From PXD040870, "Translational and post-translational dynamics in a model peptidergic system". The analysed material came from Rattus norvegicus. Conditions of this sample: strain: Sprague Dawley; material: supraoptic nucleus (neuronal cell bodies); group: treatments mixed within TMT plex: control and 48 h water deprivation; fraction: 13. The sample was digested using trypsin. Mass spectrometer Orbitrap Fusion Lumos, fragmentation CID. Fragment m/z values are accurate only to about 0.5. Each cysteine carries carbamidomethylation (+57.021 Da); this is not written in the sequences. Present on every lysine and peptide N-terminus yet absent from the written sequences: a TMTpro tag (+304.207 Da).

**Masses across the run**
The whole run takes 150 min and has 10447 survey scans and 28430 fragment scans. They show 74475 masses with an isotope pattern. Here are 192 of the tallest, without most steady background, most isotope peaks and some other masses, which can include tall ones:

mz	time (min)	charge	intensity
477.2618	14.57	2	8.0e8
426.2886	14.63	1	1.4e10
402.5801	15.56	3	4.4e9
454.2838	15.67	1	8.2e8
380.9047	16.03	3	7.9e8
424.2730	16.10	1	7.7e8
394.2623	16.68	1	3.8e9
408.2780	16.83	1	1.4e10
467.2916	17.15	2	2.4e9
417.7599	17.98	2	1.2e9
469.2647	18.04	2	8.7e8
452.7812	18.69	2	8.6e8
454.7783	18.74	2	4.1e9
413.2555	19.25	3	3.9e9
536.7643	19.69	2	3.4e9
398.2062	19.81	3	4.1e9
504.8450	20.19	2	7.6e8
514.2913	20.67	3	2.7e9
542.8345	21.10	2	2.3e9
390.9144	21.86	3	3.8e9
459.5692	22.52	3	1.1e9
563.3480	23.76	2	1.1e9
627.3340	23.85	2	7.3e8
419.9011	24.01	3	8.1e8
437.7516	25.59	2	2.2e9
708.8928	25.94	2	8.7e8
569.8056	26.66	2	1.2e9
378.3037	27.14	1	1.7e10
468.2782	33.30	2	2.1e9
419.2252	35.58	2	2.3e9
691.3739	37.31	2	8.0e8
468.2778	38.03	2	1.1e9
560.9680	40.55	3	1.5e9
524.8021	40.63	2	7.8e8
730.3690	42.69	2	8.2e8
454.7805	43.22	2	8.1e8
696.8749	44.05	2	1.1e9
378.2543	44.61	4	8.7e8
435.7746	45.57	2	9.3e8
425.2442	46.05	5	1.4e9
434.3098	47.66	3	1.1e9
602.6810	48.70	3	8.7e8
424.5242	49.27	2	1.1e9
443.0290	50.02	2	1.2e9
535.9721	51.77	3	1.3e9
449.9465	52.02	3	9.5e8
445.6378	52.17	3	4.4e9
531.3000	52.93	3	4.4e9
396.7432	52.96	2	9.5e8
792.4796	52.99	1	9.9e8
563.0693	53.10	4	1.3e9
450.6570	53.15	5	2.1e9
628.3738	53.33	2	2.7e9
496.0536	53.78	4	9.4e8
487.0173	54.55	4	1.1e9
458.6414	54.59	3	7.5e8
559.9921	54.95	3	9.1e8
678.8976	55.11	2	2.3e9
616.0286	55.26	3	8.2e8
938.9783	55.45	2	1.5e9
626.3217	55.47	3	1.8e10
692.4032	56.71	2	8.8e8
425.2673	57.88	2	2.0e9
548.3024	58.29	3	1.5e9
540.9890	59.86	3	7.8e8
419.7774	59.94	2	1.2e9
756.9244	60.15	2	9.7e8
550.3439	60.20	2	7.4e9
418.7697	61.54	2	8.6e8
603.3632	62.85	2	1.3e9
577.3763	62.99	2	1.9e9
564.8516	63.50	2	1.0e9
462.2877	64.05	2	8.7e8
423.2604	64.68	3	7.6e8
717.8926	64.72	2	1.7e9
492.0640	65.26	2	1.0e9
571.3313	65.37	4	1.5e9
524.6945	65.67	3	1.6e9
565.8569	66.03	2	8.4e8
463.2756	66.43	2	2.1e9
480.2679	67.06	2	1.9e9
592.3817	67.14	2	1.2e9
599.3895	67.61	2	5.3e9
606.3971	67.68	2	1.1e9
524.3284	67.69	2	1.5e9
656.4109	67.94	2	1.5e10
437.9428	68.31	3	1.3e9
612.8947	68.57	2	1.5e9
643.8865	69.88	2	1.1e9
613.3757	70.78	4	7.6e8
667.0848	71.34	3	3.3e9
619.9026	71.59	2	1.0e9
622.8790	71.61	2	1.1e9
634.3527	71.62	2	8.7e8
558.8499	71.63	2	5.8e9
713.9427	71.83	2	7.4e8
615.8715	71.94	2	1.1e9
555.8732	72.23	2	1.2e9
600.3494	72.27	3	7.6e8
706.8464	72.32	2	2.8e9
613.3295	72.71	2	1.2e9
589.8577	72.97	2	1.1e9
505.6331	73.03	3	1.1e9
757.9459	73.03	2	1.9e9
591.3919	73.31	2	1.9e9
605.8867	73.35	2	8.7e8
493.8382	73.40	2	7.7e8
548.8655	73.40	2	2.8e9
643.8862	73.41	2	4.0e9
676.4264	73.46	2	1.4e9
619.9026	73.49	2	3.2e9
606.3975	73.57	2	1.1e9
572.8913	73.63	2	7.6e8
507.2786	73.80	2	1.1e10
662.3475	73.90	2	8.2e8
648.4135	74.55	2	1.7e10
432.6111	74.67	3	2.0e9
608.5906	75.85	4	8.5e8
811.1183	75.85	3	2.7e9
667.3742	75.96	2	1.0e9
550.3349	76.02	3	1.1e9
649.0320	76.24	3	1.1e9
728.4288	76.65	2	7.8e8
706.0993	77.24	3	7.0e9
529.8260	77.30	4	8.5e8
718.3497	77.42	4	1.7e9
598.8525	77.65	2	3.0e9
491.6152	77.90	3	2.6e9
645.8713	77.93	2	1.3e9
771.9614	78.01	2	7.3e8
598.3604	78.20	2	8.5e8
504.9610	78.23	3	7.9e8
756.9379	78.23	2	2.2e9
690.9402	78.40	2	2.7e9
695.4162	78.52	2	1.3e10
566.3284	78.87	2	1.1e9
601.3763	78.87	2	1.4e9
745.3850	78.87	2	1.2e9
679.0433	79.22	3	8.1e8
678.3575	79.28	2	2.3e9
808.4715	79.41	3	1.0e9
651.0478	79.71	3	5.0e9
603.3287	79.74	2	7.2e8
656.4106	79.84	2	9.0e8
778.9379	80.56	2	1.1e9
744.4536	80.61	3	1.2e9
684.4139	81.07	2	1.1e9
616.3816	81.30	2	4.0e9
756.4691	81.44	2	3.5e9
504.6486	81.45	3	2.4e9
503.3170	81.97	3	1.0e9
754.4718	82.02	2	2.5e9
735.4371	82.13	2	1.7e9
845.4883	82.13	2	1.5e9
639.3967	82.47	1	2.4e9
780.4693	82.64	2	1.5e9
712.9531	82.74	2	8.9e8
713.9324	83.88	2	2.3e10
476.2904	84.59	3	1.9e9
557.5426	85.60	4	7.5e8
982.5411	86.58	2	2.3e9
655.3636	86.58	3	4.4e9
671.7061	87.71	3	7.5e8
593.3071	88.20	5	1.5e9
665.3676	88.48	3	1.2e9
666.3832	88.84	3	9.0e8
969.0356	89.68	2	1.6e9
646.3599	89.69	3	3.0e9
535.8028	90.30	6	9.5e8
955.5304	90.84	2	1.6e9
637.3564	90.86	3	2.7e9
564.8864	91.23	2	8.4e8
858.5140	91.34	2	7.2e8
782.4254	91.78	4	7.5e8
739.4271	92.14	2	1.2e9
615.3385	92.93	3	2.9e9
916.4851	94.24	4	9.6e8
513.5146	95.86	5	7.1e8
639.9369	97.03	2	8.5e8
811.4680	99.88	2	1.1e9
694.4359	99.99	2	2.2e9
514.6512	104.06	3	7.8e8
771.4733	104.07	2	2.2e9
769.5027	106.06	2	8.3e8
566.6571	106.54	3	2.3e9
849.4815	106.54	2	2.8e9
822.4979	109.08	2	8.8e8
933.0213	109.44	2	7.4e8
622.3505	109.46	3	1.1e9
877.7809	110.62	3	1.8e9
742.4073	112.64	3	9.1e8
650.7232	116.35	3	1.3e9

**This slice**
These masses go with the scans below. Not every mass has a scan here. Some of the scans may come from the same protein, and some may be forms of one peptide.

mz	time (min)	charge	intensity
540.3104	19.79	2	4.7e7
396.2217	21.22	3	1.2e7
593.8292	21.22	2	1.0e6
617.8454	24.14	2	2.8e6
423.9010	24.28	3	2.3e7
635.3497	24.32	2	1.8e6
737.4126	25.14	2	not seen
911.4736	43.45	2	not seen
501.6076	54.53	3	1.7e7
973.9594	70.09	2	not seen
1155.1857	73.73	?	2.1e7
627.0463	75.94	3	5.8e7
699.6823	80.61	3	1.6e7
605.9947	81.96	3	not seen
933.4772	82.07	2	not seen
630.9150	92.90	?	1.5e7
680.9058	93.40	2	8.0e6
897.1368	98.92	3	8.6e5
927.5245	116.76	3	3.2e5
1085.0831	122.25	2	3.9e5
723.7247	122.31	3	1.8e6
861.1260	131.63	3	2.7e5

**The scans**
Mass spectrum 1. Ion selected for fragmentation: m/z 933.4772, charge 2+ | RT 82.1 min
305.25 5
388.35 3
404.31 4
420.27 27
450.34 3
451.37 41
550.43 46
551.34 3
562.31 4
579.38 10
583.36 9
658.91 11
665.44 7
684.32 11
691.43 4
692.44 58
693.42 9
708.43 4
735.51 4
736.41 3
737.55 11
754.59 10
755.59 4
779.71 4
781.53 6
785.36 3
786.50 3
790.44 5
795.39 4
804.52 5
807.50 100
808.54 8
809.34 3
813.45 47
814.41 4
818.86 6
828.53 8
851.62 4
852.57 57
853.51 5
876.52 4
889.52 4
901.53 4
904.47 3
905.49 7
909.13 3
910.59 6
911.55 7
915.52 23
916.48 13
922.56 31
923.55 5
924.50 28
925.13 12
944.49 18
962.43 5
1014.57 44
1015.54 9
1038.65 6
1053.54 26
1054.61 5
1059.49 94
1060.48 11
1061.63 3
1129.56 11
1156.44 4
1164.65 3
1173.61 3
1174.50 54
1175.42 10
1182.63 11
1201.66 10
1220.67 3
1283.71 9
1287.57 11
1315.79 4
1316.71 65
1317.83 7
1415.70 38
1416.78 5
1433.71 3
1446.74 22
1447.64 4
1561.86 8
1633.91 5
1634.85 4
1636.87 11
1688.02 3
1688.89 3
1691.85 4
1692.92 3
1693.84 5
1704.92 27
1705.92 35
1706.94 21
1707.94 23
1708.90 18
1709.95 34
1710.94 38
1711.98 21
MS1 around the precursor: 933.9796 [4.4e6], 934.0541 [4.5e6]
Assigned peaks: 420.27 b1; 451.37 y1; 562.31 y2-NH3; 579.38 y2; 583.36 b2; 684.32 b3; 692.44 y3; 693.42 y3 isotope; 785.36 a4; 790.44 y4-NH3; 795.39 b4-H2O; 807.50 y4; 808.54 y4 isotope; 813.45 b4; 814.41 b4 isotope; 904.47 y5-H2O; 905.49 y5-NH3; 922.56 y5; 923.55 y5 isotope; 924.50 p-H2O 2+; 944.49 b5; 1053.54 y6; 1054.61 y6 isotope; 1059.49 b6; 1060.48 b6 isotope; 1156.44 b7-H2O; 1164.65 y7-H2O; 1174.50 b7; 1175.42 b7 isotope; 1182.63 y7; 1283.71 y8; 1287.57 b8; 1415.70 b9; 1416.78 b9 isotope; 1446.74 y9; 1447.64 y9 isotope
Proposed peptide: DYTEMN(deam)DLQK
Estimated confidence: secure
Also possible: nothing close
Source protein: Glutathione peroxidase 1 (Gpx1, P04041)

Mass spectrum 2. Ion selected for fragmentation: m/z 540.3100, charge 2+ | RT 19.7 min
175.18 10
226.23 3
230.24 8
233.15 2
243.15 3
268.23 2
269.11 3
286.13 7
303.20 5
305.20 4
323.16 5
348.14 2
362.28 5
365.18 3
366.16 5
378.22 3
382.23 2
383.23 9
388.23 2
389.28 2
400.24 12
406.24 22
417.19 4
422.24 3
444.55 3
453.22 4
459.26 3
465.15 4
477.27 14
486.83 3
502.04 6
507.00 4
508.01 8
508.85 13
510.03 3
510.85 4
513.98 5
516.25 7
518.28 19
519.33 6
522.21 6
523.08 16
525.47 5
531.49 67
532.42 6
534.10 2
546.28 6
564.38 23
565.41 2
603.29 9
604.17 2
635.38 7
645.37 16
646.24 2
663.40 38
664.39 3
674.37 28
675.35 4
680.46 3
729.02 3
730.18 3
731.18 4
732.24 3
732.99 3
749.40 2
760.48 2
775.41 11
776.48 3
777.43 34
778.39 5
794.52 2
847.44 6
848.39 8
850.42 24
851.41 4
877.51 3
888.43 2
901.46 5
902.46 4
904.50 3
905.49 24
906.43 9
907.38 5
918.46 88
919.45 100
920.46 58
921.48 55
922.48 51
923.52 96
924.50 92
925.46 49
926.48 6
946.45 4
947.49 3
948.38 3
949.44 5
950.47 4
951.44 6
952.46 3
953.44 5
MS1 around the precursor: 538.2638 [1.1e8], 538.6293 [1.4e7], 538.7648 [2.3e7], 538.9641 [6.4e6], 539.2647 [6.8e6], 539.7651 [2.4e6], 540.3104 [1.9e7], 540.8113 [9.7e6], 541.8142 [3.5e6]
Assigned peaks: 175.18 y1; 286.13 y2-NH3; 303.20 y2; 378.22 a1; 400.24 y3-NH3; 406.24 b1; 417.19 y3; 459.26 b2-H2O; 477.27 b2; 516.25 y4; 531.49 p-H2O 2+; 546.28 b3-H2O; 564.38 b3; 565.41 b3 isotope; 603.29 y5; 604.17 y5 isotope; 645.37 b4-H2O; 646.24 b4-H2O isotope; 663.40 b4; 664.39 b4 isotope; 674.37 y6; 675.35 y6 isotope; 760.48 b5-NH3; 777.43 b5; 778.39 b5 isotope; 888.43 b6-NH3; 905.49 b6; 906.43 b6 isotope
Proposed peptide: TASVNQR
Estimated confidence: secure
Also possible: nothing close
Source protein: Thyroid hormone responsive protein (Abi2, O35823)

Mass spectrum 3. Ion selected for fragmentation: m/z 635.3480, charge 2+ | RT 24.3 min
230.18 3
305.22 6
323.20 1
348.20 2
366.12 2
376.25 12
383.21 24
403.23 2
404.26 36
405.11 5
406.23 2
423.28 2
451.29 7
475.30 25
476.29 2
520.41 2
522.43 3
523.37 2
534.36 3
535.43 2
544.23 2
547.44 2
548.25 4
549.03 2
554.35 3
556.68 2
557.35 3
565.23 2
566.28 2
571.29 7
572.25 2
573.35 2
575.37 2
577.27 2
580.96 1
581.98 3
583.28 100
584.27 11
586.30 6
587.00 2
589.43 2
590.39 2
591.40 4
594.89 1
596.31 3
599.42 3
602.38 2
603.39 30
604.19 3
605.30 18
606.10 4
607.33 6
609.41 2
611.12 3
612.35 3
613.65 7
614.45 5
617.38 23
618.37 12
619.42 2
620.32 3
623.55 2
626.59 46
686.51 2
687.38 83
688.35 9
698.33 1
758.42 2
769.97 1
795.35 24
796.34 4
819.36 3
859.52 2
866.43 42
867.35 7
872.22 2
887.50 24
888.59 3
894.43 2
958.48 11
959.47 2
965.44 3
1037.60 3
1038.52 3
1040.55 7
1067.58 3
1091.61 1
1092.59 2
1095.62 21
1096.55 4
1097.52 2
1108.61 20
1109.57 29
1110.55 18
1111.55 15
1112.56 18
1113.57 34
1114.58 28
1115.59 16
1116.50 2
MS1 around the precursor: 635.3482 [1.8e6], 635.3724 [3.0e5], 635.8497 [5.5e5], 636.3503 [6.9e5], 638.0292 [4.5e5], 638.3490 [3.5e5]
Assigned peaks: 376.25 a1; 383.21 y3; 404.26 b1; 405.11 b1 isotope; 475.30 b2; 476.29 b2 isotope; 554.35 b3-H2O; 565.23 y5-H2O; 583.28 y5; 584.27 y5 isotope; 626.59 p-H2O 2+; 687.38 b4; 688.35 b4 isotope; 758.42 b5; 795.35 y7; 796.34 y7 isotope; 866.43 y8; 867.35 y8 isotope; 887.50 b6; 888.59 b6 isotope; 958.48 b7; 959.47 b7 isotope; 1067.58 a8; 1095.62 b8; 1096.55 b8 isotope
Proposed peptide: VAPDAEAHR
Estimated confidence: secure
Also possible: nothing close
Source protein: Chondroitin sulfate proteoglycan 4 (Cspg4, Q00657)

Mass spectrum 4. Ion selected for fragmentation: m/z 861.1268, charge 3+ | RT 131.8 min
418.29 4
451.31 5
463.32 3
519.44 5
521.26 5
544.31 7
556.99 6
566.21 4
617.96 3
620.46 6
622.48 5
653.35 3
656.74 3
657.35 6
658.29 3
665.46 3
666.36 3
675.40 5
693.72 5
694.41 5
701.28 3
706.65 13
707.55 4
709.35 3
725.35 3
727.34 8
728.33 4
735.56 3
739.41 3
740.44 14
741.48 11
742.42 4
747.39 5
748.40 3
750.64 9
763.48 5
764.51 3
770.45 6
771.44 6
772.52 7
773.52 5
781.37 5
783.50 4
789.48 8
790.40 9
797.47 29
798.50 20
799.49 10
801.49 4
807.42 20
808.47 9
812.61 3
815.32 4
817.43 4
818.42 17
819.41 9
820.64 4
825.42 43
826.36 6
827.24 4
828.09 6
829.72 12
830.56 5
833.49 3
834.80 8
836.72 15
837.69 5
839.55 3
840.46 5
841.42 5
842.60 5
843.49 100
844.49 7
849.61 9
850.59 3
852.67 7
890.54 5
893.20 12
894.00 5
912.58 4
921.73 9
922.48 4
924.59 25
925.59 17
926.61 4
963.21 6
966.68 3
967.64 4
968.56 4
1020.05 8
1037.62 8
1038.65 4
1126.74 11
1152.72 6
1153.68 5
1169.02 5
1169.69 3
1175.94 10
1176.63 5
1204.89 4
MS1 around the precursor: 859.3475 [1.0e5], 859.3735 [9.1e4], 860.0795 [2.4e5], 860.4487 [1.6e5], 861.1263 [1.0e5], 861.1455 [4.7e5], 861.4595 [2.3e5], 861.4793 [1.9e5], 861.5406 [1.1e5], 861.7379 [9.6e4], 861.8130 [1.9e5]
Assigned peaks: 418.29 b1; 675.40 b4; 740.44 y7; 750.64 b11 2+; 797.47 y8; 836.72 b13 2+; 890.54 b6; 893.20 b14 2+; 921.73 b15 2+; 967.64 y10; 1037.62 b7; 1038.65 b7 isotope; 1175.94 b20 2+
Proposed peptide: LGAESQFSDFLDGLGPAQIVGR
Estimated confidence: probable
Also possible: nothing close
Source protein: Regulating synaptic membrane exocytosis protein 3 (Rims3, Q9JIR3)

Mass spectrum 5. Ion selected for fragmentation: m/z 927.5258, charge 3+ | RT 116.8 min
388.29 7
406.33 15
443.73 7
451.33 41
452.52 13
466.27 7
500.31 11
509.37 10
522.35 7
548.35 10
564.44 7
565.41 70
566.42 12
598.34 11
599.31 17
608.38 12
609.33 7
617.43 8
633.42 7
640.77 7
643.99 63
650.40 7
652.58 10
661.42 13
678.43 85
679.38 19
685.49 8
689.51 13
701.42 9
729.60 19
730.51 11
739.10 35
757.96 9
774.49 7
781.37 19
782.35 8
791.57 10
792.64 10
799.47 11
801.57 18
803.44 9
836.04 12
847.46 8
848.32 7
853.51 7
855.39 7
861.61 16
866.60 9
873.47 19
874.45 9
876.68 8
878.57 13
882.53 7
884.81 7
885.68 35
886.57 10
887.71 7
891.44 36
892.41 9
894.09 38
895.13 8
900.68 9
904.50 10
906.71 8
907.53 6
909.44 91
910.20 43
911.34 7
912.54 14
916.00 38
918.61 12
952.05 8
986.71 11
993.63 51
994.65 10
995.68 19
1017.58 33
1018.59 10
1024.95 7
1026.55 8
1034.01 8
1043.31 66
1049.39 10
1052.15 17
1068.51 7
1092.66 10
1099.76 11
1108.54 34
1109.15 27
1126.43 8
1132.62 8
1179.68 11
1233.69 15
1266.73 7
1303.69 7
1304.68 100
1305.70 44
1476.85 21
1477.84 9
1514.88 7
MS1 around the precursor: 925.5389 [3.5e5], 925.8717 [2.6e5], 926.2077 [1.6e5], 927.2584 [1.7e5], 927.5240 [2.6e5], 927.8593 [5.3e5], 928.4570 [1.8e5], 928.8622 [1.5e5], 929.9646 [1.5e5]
Assigned peaks: 406.33 b1; 451.33 y1; 452.52 y1 isotope; 548.35 y2-NH3; 565.41 y2; 566.42 y2 isotope; 643.99 b10-H2O 2+; 661.42 y3-NH3 or a4; 678.43 y3; 679.38 y3 isotope; 689.51 b4; 701.42 b11 2+; 739.10 y11 2+; 757.96 b12 2+; 791.57 y4; 792.64 b13-H2O 2+; 801.57 b13 2+; 803.44 b5; 836.04 b14-H2O 2+; 878.57 y5; 882.53 y14 2+; 885.68 b15-H2O 2+; 904.50 b6; 952.05 b16 2+; 986.71 b17-H2O 2+; 993.63 y6; 994.65 y6 isotope; 995.68 b17 2+; 1017.58 b7; 1018.59 b7 isotope; 1043.31 b18-H2O 2+; 1052.15 b18 2+; 1092.66 y7; 1099.76 b19-H2O 2+; 1108.54 b19 2+; 1132.62 b8; 1179.68 y8; 1233.69 b9; 1266.73 y9; 1304.68 b10; 1305.70 b10 isotope; 1476.85 y11; 1477.84 y11 isotope; 1514.88 b12
Proposed peptide: TPSVNTIDTAPLSSVDSLINK
Estimated confidence: secure
Also possible: nothing close
Source protein: Cingulin (Cgn, A0ABK0LBY8)

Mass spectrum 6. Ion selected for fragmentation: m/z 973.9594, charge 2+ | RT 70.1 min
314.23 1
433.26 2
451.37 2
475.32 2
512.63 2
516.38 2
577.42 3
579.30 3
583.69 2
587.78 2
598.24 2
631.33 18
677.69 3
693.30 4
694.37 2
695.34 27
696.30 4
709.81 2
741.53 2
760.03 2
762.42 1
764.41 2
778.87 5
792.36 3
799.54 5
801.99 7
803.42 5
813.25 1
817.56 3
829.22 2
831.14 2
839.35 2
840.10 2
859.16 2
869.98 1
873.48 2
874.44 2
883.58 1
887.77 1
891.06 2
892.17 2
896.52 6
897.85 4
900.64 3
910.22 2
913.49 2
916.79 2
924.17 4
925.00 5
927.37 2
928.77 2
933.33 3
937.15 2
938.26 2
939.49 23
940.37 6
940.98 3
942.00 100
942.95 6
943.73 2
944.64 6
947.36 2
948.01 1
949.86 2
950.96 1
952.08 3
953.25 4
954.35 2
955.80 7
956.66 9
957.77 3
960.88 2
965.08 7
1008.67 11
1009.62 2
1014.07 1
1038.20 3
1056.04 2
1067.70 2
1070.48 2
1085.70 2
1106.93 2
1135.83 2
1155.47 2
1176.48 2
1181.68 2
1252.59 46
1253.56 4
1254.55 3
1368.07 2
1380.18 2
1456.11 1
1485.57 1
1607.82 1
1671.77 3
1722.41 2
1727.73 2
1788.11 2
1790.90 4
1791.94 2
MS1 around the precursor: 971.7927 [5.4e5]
Assigned peaks: 433.26 b1; 579.30 y5; 693.30 y6; 694.37 y6 isotope; 695.34 b3; 696.30 b3 isotope; 764.41 a4; 939.49 y8; 940.37 y8 isotope; 965.08 p-H2O 2+; 1008.67 b6; 1009.62 b6 isotope; 1252.59 y11; 1253.56 y11 isotope; 1671.77 b12
Proposed peptide: QM(ox)DPTDFVNSSETR
Estimated confidence: secure
Also possible: nothing close
Source protein: Cytoplasmic linker associated protein 1 (Clasp1, F1LNQ9)

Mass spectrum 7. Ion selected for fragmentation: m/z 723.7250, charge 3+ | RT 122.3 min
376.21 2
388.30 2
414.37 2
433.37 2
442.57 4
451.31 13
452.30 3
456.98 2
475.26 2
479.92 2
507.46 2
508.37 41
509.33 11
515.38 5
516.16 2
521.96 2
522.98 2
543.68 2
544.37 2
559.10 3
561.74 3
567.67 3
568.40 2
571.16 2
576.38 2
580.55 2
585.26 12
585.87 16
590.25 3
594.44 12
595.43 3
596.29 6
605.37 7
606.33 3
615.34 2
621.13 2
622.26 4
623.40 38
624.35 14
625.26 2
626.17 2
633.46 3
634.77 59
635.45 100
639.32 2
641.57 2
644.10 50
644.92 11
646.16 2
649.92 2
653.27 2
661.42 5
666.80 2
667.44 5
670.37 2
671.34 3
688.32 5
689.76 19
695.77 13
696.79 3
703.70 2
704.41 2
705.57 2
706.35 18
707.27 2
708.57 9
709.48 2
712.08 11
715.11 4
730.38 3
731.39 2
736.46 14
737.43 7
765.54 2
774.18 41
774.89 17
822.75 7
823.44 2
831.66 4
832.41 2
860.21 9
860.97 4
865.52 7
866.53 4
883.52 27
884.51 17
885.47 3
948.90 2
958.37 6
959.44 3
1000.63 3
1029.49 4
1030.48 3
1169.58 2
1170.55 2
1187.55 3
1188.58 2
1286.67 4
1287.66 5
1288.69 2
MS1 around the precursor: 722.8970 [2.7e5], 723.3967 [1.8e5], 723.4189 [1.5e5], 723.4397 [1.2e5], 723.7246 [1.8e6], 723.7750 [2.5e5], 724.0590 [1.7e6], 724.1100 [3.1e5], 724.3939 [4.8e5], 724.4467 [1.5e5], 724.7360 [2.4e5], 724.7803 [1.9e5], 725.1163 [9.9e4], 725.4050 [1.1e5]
Assigned peaks: 451.31 y1; 508.37 y2; 509.33 y2 isotope; 585.26 b8-H2O 2+; 594.44 b8 2+; 605.37 y3-H2O; 615.34 b2; 623.40 y3; 624.35 y3 isotope; 634.77 b9-H2O 2+; 644.10 b9 2+; 708.57 b10-H2O 2+; 730.38 b3; 731.39 b3 isotope; 736.46 y4; 737.43 y4 isotope; 774.18 b11 2+; 860.21 b13 2+; 865.52 y5-H2O; 883.52 y5; 884.51 y5 isotope; 1029.49 b6; 1030.48 b6 isotope; 1169.58 b8-H2O; 1170.55 b8-H2O isotope; 1187.55 b8; 1188.58 b8 isotope; 1286.67 b9
Proposed peptide: FYDPMAGTVFLDGK
Estimated confidence: secure
Also possible: nothing close
Source protein: P-type phospholipid transporter (Abcb1a, A0A9K3Y745)

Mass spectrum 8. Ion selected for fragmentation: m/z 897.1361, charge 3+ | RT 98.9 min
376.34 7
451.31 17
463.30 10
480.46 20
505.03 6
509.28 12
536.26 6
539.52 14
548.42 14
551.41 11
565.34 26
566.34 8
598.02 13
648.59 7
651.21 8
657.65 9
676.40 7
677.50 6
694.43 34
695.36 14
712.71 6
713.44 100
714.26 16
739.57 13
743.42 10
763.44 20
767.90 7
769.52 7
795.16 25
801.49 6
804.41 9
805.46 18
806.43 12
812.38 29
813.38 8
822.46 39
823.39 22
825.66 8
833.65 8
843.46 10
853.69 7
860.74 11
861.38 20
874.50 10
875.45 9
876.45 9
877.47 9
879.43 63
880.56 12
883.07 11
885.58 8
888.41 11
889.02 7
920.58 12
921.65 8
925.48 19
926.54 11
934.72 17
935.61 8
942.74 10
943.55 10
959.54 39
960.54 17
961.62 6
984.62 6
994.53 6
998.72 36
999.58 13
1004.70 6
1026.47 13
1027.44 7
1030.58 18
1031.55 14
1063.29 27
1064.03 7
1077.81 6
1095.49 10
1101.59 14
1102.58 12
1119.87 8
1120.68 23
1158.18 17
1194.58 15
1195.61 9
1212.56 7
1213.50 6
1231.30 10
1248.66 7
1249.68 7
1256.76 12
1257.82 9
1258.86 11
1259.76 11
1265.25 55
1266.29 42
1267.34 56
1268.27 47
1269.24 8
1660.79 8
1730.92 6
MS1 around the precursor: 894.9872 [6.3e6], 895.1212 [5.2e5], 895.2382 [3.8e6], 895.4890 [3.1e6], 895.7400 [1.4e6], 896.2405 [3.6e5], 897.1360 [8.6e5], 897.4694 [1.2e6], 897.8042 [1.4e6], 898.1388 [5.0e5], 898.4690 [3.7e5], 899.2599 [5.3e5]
Assigned peaks: 376.34 b1; 451.31 y1; 480.46 y5 2+; 536.26 b2; 551.41 y7 2+; 565.34 y2; 566.34 y2 isotope; 657.65 b9 2+; 676.40 y3-H2O; 694.43 y3; 695.36 y3 isotope; 739.57 y10 2+; 795.16 b11 2+; 804.41 y4-H2O; 805.46 y4-NH3; 806.43 y4-NH3 isotope; 812.38 b4; 813.38 b4 isotope; 822.46 y4; 823.39 y4 isotope; 883.07 y13 2+; 925.48 b5; 926.54 b5 isotope; 934.72 b14 2+; 959.54 y5; 960.54 y5 isotope; 998.72 b15 2+; 1026.47 b6; 1027.44 b6 isotope; 1030.58 y6; 1031.55 y6 isotope; 1063.29 b16 2+; 1077.81 y16 2+; 1095.49 b7-H2O; 1101.59 y7; 1102.58 y7 isotope; 1194.58 b8-H2O; 1195.61 b8-H2O isotope; 1212.56 b8; 1213.50 b8 isotope; 1248.66 y8; 1249.68 y8 isotope; 1730.92 b13
Proposed peptide: ACFELTSVTQFAAHQENK
Estimated confidence: secure
Also possible: nothing close
Source protein: DCC-interacting protein 13-beta (Appl2, B4F779)

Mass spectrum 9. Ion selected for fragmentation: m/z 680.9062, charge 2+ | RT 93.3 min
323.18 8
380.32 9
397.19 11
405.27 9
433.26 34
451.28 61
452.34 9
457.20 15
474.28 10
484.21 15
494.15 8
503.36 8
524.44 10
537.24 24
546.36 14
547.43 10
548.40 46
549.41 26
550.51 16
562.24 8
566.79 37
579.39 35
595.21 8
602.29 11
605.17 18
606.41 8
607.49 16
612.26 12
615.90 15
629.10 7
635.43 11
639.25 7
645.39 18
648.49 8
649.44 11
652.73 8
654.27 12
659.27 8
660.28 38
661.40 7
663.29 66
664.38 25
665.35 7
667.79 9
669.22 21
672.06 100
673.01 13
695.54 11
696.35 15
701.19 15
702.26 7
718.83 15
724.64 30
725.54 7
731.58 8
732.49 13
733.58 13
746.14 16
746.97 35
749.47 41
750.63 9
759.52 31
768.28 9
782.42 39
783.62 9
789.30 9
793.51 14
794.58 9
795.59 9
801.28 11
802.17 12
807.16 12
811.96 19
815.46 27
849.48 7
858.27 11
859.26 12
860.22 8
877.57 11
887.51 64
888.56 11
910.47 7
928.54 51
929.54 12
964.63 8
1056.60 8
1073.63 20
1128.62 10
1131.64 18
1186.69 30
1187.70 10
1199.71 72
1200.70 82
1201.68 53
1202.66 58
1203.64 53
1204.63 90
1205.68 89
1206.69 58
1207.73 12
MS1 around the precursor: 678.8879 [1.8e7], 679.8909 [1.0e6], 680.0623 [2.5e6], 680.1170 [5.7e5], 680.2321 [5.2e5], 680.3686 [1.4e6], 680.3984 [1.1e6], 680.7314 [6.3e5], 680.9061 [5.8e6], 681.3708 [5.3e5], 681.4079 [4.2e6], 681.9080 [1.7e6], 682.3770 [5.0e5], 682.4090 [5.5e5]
Assigned peaks: 405.27 a1; 433.26 b1; 474.28 y3; 546.36 b2; 602.29 y4; 660.28 b3; 661.40 b3 isotope; 672.06 p-H2O 2+; 759.52 b4; 815.46 y6; 887.51 b5; 888.56 b5 isotope; 910.47 y7-H2O; 928.54 y7; 929.54 y7 isotope; 1056.60 b6-NH3; 1073.63 b6; 1186.69 b7; 1187.70 b7 isotope
Proposed peptide: QLNVQWLR
Estimated confidence: secure
Also possible: nothing close
Source protein: P-type phospholipid transporter (Abcb1a, A0A9K3Y745)

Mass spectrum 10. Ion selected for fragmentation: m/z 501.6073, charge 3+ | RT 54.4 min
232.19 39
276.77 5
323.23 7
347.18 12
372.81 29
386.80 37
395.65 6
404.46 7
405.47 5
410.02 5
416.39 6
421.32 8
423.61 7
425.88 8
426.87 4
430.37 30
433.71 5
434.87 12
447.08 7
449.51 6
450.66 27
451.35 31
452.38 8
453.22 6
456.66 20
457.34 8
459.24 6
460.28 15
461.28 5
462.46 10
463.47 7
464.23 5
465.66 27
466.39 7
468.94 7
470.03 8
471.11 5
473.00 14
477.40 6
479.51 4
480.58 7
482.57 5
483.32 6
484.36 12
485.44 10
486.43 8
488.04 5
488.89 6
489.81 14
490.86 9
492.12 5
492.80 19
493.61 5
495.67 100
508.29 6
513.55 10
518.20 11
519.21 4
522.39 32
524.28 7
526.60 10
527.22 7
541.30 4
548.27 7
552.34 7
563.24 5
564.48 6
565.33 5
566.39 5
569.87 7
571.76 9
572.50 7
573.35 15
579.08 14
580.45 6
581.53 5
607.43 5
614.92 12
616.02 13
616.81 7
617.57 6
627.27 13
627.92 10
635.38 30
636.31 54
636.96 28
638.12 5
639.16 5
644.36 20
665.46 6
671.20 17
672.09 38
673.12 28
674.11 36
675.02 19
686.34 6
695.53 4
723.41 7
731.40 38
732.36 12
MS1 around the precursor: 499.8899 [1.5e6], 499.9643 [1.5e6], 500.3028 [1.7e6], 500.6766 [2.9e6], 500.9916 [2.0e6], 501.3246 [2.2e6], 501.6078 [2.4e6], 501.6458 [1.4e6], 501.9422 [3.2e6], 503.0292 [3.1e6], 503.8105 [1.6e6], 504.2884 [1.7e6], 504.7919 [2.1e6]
Assigned peaks: 232.19 y2; 347.18 y3; 386.80 b4 2+; 430.37 b5 2+; 434.87 y8 2+; 460.28 y4; 461.28 y4 isotope; 495.67 p-H2O 3+; 522.39 b7 2+ or b2; 573.35 y5; 579.08 b8 2+; 635.38 b3; 636.31 b9 2+; 644.36 y6; 731.40 y7; 732.36 y7 isotope
Proposed peptide: GCLHSAILN(deam)GR
Estimated confidence: secure
Also possible: nothing close
Source protein: Chondroitin sulfate proteoglycan 4 (Cspg4, Q00657)

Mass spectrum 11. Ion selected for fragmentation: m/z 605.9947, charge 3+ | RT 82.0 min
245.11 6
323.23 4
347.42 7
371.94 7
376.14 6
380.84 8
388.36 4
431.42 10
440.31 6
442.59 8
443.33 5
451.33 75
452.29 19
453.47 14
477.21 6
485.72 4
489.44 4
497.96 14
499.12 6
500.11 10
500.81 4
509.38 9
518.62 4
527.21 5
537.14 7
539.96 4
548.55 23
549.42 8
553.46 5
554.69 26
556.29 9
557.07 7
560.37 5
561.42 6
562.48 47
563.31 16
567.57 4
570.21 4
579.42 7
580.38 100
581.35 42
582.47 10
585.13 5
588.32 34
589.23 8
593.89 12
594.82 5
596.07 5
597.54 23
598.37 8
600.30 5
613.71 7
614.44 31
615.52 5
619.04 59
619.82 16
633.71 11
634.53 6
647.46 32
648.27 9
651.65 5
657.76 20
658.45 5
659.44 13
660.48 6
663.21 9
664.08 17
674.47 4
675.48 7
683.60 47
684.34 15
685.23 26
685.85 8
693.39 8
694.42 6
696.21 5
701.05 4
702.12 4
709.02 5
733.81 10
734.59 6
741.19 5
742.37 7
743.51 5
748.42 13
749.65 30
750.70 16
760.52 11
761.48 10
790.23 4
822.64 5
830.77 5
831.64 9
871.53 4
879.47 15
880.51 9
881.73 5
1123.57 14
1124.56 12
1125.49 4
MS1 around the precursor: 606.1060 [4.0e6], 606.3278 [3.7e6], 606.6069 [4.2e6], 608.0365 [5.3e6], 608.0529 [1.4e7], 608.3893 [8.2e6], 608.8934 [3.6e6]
Assigned peaks: 431.42 b5-H2O 2+; 451.33 y1; 452.29 y1 isotope; 497.96 b6 2+; 562.48 b7 2+; 580.38 y2; 581.35 y2 isotope; 619.04 b8 2+; 647.46 b3; 648.27 b3 isotope; 675.48 y3-H2O; 683.60 b9 2+; 693.39 y3; 748.42 b4; 822.64 y4; 879.47 b5; 880.51 b5 isotope; 1123.57 b7; 1124.56 b7 isotope
Proposed peptide: ENVTMDEIEK
Estimated confidence: secure
Also possible: nothing close
Source protein: P-type phospholipid transporter (Abcb1a, A0A9K3Y745)

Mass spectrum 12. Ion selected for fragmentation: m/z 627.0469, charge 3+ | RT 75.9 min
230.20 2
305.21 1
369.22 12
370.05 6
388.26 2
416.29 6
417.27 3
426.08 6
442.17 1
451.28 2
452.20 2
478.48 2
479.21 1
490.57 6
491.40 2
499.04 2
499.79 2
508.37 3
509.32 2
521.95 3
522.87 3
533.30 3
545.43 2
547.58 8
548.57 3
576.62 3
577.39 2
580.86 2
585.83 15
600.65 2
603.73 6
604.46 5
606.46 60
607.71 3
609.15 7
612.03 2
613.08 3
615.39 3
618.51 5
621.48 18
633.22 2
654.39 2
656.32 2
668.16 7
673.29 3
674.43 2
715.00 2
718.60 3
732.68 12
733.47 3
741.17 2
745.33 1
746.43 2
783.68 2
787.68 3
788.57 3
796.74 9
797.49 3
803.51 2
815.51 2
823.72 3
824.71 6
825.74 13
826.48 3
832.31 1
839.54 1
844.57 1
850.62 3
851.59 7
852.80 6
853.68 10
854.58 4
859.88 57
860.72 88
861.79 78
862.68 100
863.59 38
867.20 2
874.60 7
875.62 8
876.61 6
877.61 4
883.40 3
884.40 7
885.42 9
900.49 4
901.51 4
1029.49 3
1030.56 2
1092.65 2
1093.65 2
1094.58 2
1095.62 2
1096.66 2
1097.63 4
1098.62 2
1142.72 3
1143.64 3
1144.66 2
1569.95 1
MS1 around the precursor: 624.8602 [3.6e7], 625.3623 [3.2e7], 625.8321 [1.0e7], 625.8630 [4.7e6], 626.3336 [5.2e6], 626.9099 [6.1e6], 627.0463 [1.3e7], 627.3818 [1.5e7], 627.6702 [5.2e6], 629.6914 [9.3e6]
Assigned peaks: 369.22 b1 2+; 416.29 y3; 545.43 y4; 547.58 b4 2+; 621.48 p-H2O 3+; 668.16 b6 2+; 673.29 y5; 732.68 b7 2+; 796.74 b8 2+; 850.62 b2; 900.49 y7; 1029.49 y8; 1030.56 y8 isotope; 1142.72 y9; 1143.64 y9 isotope
Proposed peptide: KIENLQEQLR
Estimated confidence: probable
Also possible: nothing close
Source protein: ERC protein 2 (Erc2, Q8K3M6) (or a close relative)

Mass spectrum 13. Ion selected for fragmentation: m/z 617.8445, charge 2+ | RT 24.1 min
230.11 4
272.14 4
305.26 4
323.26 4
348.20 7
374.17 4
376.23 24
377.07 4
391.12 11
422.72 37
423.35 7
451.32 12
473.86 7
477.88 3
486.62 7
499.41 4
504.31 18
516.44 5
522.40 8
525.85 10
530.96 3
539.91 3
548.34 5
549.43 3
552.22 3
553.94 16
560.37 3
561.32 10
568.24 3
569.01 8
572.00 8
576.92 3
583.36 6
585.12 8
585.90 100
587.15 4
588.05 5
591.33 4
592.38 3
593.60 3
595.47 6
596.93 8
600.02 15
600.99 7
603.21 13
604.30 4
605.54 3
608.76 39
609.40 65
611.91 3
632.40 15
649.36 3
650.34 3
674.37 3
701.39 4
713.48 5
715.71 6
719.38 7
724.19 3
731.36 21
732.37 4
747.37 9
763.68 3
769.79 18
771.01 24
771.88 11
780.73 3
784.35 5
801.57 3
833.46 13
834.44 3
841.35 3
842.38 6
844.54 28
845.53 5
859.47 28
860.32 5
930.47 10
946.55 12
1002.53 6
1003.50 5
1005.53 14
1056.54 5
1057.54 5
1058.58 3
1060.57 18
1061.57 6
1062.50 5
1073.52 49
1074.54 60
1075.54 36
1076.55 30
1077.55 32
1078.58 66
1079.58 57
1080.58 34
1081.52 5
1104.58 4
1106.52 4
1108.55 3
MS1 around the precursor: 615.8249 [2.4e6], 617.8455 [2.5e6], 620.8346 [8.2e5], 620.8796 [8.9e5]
Assigned peaks: 272.14 y2-NH3; 348.20 a1; 376.23 b1; 377.07 b1 isotope; 504.31 b2; 561.32 b3; 603.21 y5; 604.30 y5 isotope; 608.76 p-H2O 2+; 632.40 b4; 674.37 y6; 701.39 b5-H2O; 719.38 b5; 731.36 y7; 732.37 y7 isotope; 833.46 b6; 834.44 b6 isotope; 842.38 y8-NH3; 859.47 y8; 860.32 y8 isotope; 946.55 b7; 1060.57 b8; 1061.57 b8 isotope
Proposed peptide: AQGASNLNR
Estimated confidence: secure
Also possible: nothing close
Source protein: Neuron navigator 3 (Nav3, A0A8I6ANV3)

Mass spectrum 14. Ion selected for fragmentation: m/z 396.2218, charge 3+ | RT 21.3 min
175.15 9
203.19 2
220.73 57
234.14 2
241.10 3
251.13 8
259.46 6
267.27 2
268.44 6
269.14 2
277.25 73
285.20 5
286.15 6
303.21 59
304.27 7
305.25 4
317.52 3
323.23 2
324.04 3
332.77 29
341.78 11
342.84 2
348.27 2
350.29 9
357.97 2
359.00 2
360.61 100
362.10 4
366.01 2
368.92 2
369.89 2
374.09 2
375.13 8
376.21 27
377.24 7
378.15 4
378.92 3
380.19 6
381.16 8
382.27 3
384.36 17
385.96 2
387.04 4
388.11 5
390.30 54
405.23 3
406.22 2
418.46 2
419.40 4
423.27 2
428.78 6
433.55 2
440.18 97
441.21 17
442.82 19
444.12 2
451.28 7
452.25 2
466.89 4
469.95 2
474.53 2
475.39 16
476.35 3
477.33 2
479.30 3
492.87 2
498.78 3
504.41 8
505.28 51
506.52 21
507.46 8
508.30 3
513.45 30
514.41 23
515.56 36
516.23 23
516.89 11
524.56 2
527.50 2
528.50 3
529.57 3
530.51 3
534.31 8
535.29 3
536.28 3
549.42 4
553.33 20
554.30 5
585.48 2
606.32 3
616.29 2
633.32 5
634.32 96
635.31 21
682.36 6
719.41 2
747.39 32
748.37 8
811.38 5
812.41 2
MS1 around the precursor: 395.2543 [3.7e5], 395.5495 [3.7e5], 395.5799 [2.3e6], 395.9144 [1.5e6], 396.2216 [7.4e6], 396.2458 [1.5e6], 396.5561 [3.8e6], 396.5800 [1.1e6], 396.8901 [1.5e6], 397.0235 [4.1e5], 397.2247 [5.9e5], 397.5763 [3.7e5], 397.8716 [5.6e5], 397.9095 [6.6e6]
Assigned peaks: 175.15 y1; 220.73 y3 2+; 277.25 y4 2+; 285.20 y2-H2O; 303.21 y2; 332.77 y5-H2O 2+; 341.78 y5 2+; 348.27 a1; 376.21 b1; 377.24 b1 isotope; 390.30 p-H2O 3+; 440.18 y3; 441.21 y3 isotope; 442.82 b5 2+; 505.28 b2; 553.33 y4; 554.30 y4 isotope; 606.32 a3; 616.29 b3-H2O; 634.32 b3; 635.31 b3 isotope; 682.36 y5; 747.39 b4; 748.37 b4 isotope; 811.38 y6; 812.41 y6 isotope
Proposed peptide: AEELHQR
Estimated confidence: secure
Also possible: nothing close
Source protein: Tubulin-specific chaperone C (Tbcc, M0R7S2)

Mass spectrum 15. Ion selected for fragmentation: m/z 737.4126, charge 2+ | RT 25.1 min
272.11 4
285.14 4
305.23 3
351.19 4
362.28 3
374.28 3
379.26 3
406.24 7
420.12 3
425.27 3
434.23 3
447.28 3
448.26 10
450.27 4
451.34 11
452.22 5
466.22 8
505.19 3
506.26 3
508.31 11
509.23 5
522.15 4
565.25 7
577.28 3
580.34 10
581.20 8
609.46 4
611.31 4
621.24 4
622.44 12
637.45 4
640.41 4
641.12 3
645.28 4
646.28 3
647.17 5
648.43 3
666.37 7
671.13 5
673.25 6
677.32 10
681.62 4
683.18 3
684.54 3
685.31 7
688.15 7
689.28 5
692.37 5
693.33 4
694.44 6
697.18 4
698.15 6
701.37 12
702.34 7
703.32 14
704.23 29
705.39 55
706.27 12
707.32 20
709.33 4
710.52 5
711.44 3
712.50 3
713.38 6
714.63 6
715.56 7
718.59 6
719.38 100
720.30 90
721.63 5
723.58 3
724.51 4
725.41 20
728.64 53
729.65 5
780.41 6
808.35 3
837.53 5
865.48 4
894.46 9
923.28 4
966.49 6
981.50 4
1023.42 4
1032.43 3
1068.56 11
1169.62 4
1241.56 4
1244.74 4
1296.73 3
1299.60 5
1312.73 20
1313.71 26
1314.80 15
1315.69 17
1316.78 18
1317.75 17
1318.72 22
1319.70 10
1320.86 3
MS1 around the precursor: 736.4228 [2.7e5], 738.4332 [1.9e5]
Assigned peaks: 406.24 b1; 451.34 y1; 508.31 y2; 509.23 y2 isotope; 580.34 b3; 637.45 b4; 648.43 y4-H2O; 666.37 y4; 694.44 b5; 705.39 y5-H2O; 706.27 y5-H2O isotope; 728.64 p-H2O 2+; 808.35 b7; 865.48 b8; 894.46 y8; 966.49 b9; 981.50 y9; 1023.42 b10; 1068.56 y10
Proposed peptide: TSSGGGGGTGK
Estimated confidence: secure
Also possible: nothing close
Source protein: ERC protein 2 (Erc2, Q8K3M6)

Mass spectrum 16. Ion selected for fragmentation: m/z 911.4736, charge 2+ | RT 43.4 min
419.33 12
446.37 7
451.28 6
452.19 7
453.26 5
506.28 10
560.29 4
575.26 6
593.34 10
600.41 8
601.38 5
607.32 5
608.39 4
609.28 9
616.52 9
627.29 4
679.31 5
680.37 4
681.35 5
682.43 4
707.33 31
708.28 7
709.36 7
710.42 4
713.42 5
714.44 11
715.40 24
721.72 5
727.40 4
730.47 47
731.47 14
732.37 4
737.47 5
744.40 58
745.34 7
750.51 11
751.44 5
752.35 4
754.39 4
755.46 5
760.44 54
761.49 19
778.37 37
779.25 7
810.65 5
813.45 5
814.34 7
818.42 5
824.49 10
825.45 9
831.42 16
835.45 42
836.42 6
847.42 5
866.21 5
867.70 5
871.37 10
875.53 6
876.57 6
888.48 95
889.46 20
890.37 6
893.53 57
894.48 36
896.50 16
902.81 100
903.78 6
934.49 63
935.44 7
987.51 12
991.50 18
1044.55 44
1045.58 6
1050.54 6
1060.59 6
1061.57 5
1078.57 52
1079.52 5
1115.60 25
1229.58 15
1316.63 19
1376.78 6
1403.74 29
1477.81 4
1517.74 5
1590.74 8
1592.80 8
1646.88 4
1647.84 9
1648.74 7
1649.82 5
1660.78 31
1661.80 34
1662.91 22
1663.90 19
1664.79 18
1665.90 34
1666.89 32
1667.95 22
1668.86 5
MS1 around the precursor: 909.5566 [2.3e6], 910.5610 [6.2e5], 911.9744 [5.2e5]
Assigned peaks: 419.33 b1; 446.37 y4; 506.28 b2; 560.29 y5; 575.26 b3-H2O; 593.34 b3; 679.31 a4; 707.33 b4; 708.28 b4 isotope; 727.40 y7-NH3; 744.40 y7; 745.34 y7 isotope; 750.51 a5; 760.44 b5-H2O; 761.49 b5-H2O isotope; 778.37 b5; 779.25 b5 isotope; 813.45 y8-H2O; 814.34 y8-NH3; 818.42 b6-NH3; 831.42 y8; 835.45 b6; 836.42 b6 isotope; 871.37 y9-NH3; 888.48 y9; 889.46 y9 isotope; 902.81 p-H2O 2+; 934.49 b7; 935.44 b7 isotope; 987.51 y10; 991.50 b8; 1044.55 y11; 1045.58 y11 isotope; 1050.54 a9; 1060.59 b9-H2O; 1078.57 b9; 1079.52 b9 isotope; 1115.60 y12; 1229.58 y13; 1316.63 y14; 1376.78 b12; 1403.74 y15; 1477.81 b13; 1590.74 b14; 1647.84 b15; 1648.74 b15 isotope
Proposed peptide: NSSNAGVGSPSNTIGR
Estimated confidence: secure
Also possible: nothing close
Source protein: Cytoplasmic linker associated protein 1 (Clasp1, F1LNQ9)

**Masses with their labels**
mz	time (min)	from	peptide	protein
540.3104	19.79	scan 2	TASVNQR	Abi2
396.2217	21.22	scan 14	AEELHQR	Tbcc
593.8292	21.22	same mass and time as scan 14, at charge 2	AEELHQR	Tbcc
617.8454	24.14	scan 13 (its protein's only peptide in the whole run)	AQGASNLNR	Nav3 (rests on one peptide)
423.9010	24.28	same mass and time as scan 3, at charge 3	VAPDAEAHR	Cspg4
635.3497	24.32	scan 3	VAPDAEAHR	Cspg4
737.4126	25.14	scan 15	TSSGGGGGTGK	Erc2
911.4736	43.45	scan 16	NSSNAGVGSPSNTIGR	Clasp1
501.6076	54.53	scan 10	GCLHSAILN(deam)GR	Cspg4
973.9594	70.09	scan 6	QM(ox)DPTDFVNSSETR	Clasp1
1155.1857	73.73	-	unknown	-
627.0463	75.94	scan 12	KIENLQEQLR	Erc2 (or a close relative)
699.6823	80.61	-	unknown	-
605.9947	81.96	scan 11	ENVTMDEIEK	Abcb1a
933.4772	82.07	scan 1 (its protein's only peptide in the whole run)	DYTEMN(deam)DLQK	Gpx1 (rests on one peptide)
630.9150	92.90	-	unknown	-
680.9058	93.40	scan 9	QLNVQWLR	Abcb1a
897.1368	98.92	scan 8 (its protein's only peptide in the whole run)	ACFELTSVTQFAAHQENK	Appl2 (rests on one peptide)
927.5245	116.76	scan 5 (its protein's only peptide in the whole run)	TPSVNTIDTAPLSSVDSLINK	Cgn (rests on one peptide)
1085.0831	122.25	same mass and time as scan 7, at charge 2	FYDPMAGTVFLDGK	Abcb1a
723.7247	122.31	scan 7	FYDPMAGTVFLDGK	Abcb1a
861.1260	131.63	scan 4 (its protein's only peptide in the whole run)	LGAESQFSDFLDGLGPAQIVGR	Rims3 (rests on one peptide)

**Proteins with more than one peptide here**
- Scans 3 and 10: 2 peptides of Chondroitin sulfate proteoglycan 4 (Cspg4, Q00657). These scans cover residues 169-179 and 1529-1537 of its 2326 residues.
- Scans 6 and 16: 2 peptides of Cytoplasmic linker associated protein 1 (Clasp1, F1LNQ9). These scans cover residues 1048-1061 and 1123-1138 of its 1578 residues.
- Scans 7, 9 and 11: 3 peptides of P-type phospholipid transporter (Abcb1a, A0A9K3Y745). These scans cover residues 485-494, 1078-1091 and 1095-1102 of its 1272 residues.
- Scans 12 and 15: 2 peptides of ERC protein 2 (Erc2, Q8K3M6). These scans cover residues 32-42 and 547-556 of its 957 residues. 1 of the peptides could also come from a close relative.